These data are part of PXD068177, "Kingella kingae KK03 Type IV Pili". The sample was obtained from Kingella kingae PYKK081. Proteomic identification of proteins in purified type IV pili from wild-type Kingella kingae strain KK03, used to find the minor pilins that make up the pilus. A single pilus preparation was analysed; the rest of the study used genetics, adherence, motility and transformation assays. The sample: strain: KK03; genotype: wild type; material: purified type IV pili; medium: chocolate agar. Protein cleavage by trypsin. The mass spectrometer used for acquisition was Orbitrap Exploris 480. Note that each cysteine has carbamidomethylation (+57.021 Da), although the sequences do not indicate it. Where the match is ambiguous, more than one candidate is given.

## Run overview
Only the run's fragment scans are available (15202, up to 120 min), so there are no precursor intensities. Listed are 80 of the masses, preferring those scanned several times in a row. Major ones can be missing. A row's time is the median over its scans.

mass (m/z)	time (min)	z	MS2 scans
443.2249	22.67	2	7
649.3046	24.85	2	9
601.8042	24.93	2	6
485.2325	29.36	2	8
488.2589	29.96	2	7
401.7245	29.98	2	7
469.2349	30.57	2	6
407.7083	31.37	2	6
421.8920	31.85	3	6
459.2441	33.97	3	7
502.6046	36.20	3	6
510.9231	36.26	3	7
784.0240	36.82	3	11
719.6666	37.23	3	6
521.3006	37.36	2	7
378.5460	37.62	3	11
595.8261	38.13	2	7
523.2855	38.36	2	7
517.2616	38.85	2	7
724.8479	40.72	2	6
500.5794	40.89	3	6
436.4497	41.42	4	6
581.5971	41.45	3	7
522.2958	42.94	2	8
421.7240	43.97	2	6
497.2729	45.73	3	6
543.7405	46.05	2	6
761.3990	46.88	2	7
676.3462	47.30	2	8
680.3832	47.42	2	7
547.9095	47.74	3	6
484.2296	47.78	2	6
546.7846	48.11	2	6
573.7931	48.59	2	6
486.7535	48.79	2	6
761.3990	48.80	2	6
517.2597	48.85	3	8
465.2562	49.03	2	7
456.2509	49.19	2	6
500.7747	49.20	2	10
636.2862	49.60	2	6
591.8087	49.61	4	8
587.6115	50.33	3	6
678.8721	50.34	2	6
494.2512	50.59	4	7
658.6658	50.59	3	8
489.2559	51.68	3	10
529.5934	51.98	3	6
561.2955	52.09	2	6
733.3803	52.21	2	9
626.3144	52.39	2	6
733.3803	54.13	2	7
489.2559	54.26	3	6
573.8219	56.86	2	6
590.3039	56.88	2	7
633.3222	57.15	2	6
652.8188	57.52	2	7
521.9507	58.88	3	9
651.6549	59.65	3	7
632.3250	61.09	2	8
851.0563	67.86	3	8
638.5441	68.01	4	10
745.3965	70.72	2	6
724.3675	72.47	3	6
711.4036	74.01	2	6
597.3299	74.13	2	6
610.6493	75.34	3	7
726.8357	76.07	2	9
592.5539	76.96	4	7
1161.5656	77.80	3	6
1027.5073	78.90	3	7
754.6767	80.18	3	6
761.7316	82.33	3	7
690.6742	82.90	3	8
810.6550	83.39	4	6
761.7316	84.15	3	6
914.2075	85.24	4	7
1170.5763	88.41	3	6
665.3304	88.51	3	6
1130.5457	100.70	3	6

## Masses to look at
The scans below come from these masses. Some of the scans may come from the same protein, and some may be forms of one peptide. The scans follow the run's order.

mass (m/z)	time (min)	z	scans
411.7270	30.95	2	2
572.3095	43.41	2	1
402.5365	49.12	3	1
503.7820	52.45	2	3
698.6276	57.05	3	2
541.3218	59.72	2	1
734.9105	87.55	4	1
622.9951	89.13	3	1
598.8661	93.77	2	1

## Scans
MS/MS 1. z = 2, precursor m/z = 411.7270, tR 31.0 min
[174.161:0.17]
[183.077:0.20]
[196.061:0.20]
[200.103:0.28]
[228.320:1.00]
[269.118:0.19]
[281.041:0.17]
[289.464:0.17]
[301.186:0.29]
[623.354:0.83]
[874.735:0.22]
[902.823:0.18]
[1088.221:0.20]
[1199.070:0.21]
Candidates, best first:
  AQYAITR, probability 0.60
Protein: Outer membrane protein oprM (oprM_2, A0AAX2J4M1), if the peptide is right
Interpreted peaks: [(183.077, "b2-NH3"), (200.103, "b2"), (623.354, "y5")]

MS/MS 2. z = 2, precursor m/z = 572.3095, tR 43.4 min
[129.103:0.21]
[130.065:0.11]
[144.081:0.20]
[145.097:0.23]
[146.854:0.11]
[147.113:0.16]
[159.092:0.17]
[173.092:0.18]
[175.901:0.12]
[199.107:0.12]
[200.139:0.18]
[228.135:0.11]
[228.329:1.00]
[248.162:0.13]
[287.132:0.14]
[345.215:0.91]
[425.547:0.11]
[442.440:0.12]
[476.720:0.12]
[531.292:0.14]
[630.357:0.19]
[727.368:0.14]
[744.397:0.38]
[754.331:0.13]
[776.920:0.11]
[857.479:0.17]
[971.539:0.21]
Candidates, best first:
  TANLNVEQVR, probability 0.99
Protein: Outer membrane protein oprM (oprM_2, A0AAX2J4M1)
Interpreted peaks: [(145.097, "a2"), (173.092, "b2"), (287.132, "b3"), (531.292, "y4"), (630.357, "y5"), (727.368, "y6-NH3"), (744.397, "y6"), (857.479, "y7"), (971.539, "y8")]

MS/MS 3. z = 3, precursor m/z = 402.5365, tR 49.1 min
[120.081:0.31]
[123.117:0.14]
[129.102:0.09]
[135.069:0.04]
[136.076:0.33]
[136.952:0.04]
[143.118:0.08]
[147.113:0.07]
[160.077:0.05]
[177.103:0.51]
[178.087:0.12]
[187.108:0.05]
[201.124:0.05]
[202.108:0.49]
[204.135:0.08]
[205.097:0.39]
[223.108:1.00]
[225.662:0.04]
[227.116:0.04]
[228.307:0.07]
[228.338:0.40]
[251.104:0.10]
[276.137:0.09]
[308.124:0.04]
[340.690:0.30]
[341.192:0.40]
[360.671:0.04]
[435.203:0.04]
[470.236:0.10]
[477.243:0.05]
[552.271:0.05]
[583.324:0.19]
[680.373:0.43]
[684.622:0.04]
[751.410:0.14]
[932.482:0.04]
Candidates, best first:
  SYGFAPLEHGK, probability 0.99
Protein: Uncharacterized protein (NCTC10529_00020, A0AAX2J1G6)
Interpreted peaks: [(120.081, "imm(F)"), (129.102, "y1-H2O"), (136.076, "imm(Y)"), (147.113, "y1"), (177.103, "internal-GF-CO"), (187.108, "y2-NH3"), (204.135, "y2"), (205.097, "internal-GF"), (223.108, "a2"), (251.104, "b2"), (308.124, "b3"), (340.690, "y6 2+"), (341.192, "y3"), (470.236, "y4"), (477.243, "internal-PLEH"), (583.324, "y5"), (680.373, "y6"), (751.410, "y7")]

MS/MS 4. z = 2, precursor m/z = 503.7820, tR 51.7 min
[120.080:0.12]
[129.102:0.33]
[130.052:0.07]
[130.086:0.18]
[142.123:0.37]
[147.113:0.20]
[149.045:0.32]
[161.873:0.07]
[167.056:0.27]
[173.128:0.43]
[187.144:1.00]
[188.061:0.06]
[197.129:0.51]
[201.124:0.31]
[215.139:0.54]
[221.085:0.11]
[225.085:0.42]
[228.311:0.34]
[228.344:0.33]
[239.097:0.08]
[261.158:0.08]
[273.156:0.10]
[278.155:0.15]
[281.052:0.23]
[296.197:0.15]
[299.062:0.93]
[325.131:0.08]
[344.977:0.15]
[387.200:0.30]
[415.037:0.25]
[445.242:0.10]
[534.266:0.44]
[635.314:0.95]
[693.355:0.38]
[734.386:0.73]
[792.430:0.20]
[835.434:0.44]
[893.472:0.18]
Candidates, best first:
  ITLEQAGFK, probability 0.65
Protein: Probable transcriptional regulatory protein NCTC10529_00110 (pmpR, A0AAX2J188), if the peptide is right
Interpreted peaks: [(120.080, "imm(F)"), (129.102, "y1-H2O"), (130.086, "y1-NH3"), (147.113, "y1"), (187.144, "a2"), (197.129, "b2-H2O"), (215.139, "b2"), (792.430, "y7"), (893.472, "y8")]

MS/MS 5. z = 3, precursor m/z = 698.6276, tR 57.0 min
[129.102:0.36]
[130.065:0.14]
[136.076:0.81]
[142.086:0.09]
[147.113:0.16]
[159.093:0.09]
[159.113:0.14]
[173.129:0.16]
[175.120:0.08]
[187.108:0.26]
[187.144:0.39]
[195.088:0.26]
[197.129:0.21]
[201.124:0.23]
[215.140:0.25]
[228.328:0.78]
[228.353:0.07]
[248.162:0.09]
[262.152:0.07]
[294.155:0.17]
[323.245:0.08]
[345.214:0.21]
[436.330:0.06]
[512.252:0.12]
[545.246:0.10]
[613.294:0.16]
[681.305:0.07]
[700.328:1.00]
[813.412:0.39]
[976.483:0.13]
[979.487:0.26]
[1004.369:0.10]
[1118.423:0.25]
Candidates, best first:
  GHVYDDDSDNYLSTSYSR, probability 0.99
Protein: Uncharacterized protein (NCTC10529_00020, A0AAX2J1G6)
Interpreted peaks: [(136.076, "imm(Y)"), (173.129, "internal-LS-CO"), (175.120, "y1"), (195.088, "b2"), (201.124, "internal-LS"), (262.152, "y2"), (294.155, "b3"), (512.252, "y4"), (613.294, "y5"), (700.328, "y6"), (813.412, "y7"), (976.483, "y8"), (1004.369, "b9"), (1118.423, "b10")]

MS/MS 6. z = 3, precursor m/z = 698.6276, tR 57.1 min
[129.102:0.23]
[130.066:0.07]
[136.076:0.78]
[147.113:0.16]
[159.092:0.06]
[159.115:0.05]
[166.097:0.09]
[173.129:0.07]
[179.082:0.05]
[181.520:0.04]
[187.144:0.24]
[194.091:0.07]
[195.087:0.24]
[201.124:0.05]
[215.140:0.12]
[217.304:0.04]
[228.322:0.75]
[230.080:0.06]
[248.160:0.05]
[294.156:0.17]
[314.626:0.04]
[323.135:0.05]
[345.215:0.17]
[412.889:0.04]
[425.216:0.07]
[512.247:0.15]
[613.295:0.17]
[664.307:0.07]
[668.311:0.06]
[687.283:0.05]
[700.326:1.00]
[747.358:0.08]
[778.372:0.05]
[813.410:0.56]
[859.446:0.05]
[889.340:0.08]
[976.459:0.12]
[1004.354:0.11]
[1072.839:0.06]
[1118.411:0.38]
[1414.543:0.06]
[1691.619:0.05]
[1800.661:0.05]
The same precursor as scan 5 and at about the same time. Recurring here: that scan's b2, b3, b9, b10, y4, y5, y6 and y7.
Candidates, best first:
  GHVYDDDSDNYLSTSYSR, probability 0.99
Protein: Uncharacterized protein (NCTC10529_00020, A0AAX2J1G6)
Interpreted peaks: [(136.076, "imm(Y)"), (173.129, "internal-LS-CO"), (195.087, "b2"), (201.124, "internal-LS"), (294.156, "b3"), (425.216, "y3"), (512.247, "y4"), (613.295, "y5"), (687.283, "b6"), (700.326, "y6"), (813.410, "y7"), (889.340, "b8"), (976.459, "y8"), (1004.354, "b9"), (1118.411, "b10")]

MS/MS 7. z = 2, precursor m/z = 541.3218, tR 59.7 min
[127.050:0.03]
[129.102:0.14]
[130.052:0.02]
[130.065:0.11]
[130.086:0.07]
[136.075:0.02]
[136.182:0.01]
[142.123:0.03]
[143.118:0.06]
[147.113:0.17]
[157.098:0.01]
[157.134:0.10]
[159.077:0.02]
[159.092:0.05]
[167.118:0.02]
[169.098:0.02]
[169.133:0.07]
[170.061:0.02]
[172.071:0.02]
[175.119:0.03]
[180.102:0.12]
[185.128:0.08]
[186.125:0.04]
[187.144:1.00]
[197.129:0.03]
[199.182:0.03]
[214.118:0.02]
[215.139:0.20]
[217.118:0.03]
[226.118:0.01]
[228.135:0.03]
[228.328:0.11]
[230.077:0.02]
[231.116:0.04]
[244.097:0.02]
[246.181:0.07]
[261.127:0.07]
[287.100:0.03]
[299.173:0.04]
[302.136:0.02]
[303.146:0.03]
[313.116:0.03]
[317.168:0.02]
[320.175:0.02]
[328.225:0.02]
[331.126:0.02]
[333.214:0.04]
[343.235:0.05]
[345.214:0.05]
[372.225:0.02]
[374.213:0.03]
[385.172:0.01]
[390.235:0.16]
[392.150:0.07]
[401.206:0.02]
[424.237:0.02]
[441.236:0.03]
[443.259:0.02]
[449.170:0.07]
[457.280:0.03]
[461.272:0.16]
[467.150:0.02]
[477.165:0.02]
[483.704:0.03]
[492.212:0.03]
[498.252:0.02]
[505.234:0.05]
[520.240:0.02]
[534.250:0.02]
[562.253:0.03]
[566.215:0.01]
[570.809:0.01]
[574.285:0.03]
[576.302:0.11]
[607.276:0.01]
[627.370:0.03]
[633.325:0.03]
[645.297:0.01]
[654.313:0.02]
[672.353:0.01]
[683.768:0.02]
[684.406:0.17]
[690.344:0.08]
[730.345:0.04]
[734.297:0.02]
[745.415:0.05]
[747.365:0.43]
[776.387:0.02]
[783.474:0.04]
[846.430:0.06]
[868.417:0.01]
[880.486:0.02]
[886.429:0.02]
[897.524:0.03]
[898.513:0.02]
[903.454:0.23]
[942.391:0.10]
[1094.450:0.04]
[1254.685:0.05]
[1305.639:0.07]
Candidates, best first:
  ALNVGGINPVK, probability 0.99
Protein: Uncharacterized protein (NCTC10529_00020, A0AAX2J1G6)
Interpreted peaks: [(129.102, "y1-H2O"), (130.086, "y1-NH3"), (147.113, "y1"), (157.134, "a2"), (167.118, "b2-H2O"), (185.128, "b2"), (246.181, "y2"), (299.173, "b3"), (343.235, "y3"), (457.280, "y4"), (684.406, "y7"), (783.474, "y8"), (880.486, "y9-NH3"), (897.524, "y9")]

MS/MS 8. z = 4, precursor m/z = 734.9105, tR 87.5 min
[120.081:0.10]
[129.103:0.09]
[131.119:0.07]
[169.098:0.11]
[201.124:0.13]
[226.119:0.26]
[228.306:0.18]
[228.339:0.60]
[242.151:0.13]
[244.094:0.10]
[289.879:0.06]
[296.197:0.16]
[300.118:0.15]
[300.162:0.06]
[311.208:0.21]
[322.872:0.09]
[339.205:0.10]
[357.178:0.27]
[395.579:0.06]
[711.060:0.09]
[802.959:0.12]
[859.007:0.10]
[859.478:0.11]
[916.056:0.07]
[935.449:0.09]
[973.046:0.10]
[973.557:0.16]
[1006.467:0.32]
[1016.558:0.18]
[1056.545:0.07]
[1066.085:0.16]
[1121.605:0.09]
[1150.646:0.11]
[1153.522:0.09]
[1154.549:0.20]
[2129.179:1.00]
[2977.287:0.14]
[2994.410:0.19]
Candidates, best first:
  IQDLPAGLPSDLLLNRPDIIAAEHNLK, probability 0.60
Protein: Outer membrane protein oprM (oprM_2, A0AAX2J4M1), if the peptide is right
Interpreted peaks: [(129.103, "y1-H2O"), (226.119, "internal-PAG"), (242.151, "b2"), (300.118, "internal-PSD"), (339.205, "internal-LPAG"), (357.178, "b3"), (859.007, "y15 2+"), (973.046, "y17 2+"), (1016.558, "y18 2+"), (2129.179, "y19")]

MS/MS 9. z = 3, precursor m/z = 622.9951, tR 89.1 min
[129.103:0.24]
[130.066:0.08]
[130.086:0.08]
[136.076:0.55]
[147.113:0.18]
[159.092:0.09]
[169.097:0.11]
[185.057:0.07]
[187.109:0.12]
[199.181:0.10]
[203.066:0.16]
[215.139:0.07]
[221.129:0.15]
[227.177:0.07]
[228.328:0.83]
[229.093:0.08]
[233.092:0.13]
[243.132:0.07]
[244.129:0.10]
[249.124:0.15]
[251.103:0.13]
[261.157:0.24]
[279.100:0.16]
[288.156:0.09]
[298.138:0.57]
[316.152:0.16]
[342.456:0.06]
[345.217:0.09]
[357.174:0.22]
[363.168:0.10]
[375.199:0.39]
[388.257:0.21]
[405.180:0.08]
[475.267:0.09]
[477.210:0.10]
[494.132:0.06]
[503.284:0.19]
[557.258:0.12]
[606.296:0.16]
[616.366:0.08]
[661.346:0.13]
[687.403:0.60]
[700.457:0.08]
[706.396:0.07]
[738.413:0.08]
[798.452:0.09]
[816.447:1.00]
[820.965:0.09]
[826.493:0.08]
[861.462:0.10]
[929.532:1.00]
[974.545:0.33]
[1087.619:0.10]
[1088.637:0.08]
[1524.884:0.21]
Candidates, best first:
  VDEAVEHILSIWQTAR, probability 0.80
Protein: Xylulose-5-phosphate phosphoketolase (xpkA, A0AAX2J289), if the peptide is right
Interpreted peaks: [(159.092, "imm(W)"), (187.109, "a2"), (316.152, "a3"), (475.267, "y4"), (661.346, "y5"), (861.462, "y7"), (974.545, "y8"), (1087.619, "y9")]

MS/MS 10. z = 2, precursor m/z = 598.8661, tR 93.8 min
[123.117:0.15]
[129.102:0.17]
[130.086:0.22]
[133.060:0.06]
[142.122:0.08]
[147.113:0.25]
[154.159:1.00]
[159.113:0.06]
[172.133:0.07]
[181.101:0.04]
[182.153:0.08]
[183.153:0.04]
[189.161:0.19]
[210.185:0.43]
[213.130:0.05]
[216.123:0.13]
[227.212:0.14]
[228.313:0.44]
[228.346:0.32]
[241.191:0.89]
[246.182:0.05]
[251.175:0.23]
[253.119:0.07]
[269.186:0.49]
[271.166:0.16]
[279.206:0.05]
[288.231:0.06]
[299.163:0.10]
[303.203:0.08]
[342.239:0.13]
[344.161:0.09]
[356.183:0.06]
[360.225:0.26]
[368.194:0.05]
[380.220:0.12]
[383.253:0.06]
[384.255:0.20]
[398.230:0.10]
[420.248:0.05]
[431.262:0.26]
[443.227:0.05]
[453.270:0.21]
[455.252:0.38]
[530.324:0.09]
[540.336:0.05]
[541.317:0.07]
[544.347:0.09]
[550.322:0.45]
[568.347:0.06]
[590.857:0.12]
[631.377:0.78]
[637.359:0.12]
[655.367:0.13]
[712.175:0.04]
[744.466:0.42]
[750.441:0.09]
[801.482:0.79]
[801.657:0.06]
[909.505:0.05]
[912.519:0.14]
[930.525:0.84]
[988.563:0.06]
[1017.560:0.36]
Candidates, best first: unassigned

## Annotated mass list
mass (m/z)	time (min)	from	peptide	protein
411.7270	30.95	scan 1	AQYAITR (uncertain)	Outer membrane protein oprM (A0AAX2J4M1), if the peptide is right
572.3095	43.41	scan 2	TANLNVEQVR	Outer membrane protein oprM (A0AAX2J4M1)
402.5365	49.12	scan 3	SYGFAPLEHGK	Uncharacterized protein (A0AAX2J1G6)
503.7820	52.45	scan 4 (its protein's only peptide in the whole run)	ITLEQAGFK (uncertain)	pmpR, if the peptide is right (rests on one peptide)
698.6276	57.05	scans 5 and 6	GHVYDDDSDNYLSTSYSR	Uncharacterized protein (A0AAX2J1G6)
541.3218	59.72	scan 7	ALNVGGINPVK	Uncharacterized protein (A0AAX2J1G6)
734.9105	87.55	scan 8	IQDLPAGLPSDLLLNRPDIIAAEHNLK (uncertain)	Outer membrane protein oprM (A0AAX2J4M1), if the peptide is right
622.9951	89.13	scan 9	VDEAVEHILSIWQTAR (uncertain)	xpkA, if the peptide is right
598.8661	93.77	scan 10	unlabelled	-

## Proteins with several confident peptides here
- Scans 3, 5, 6 and 7: 3 peptides of Uncharacterized protein (NCTC10529_00020, A0AAX2J1G6). These scans cover residues 40-50, 55-72 and 114-124 of its 231 residues.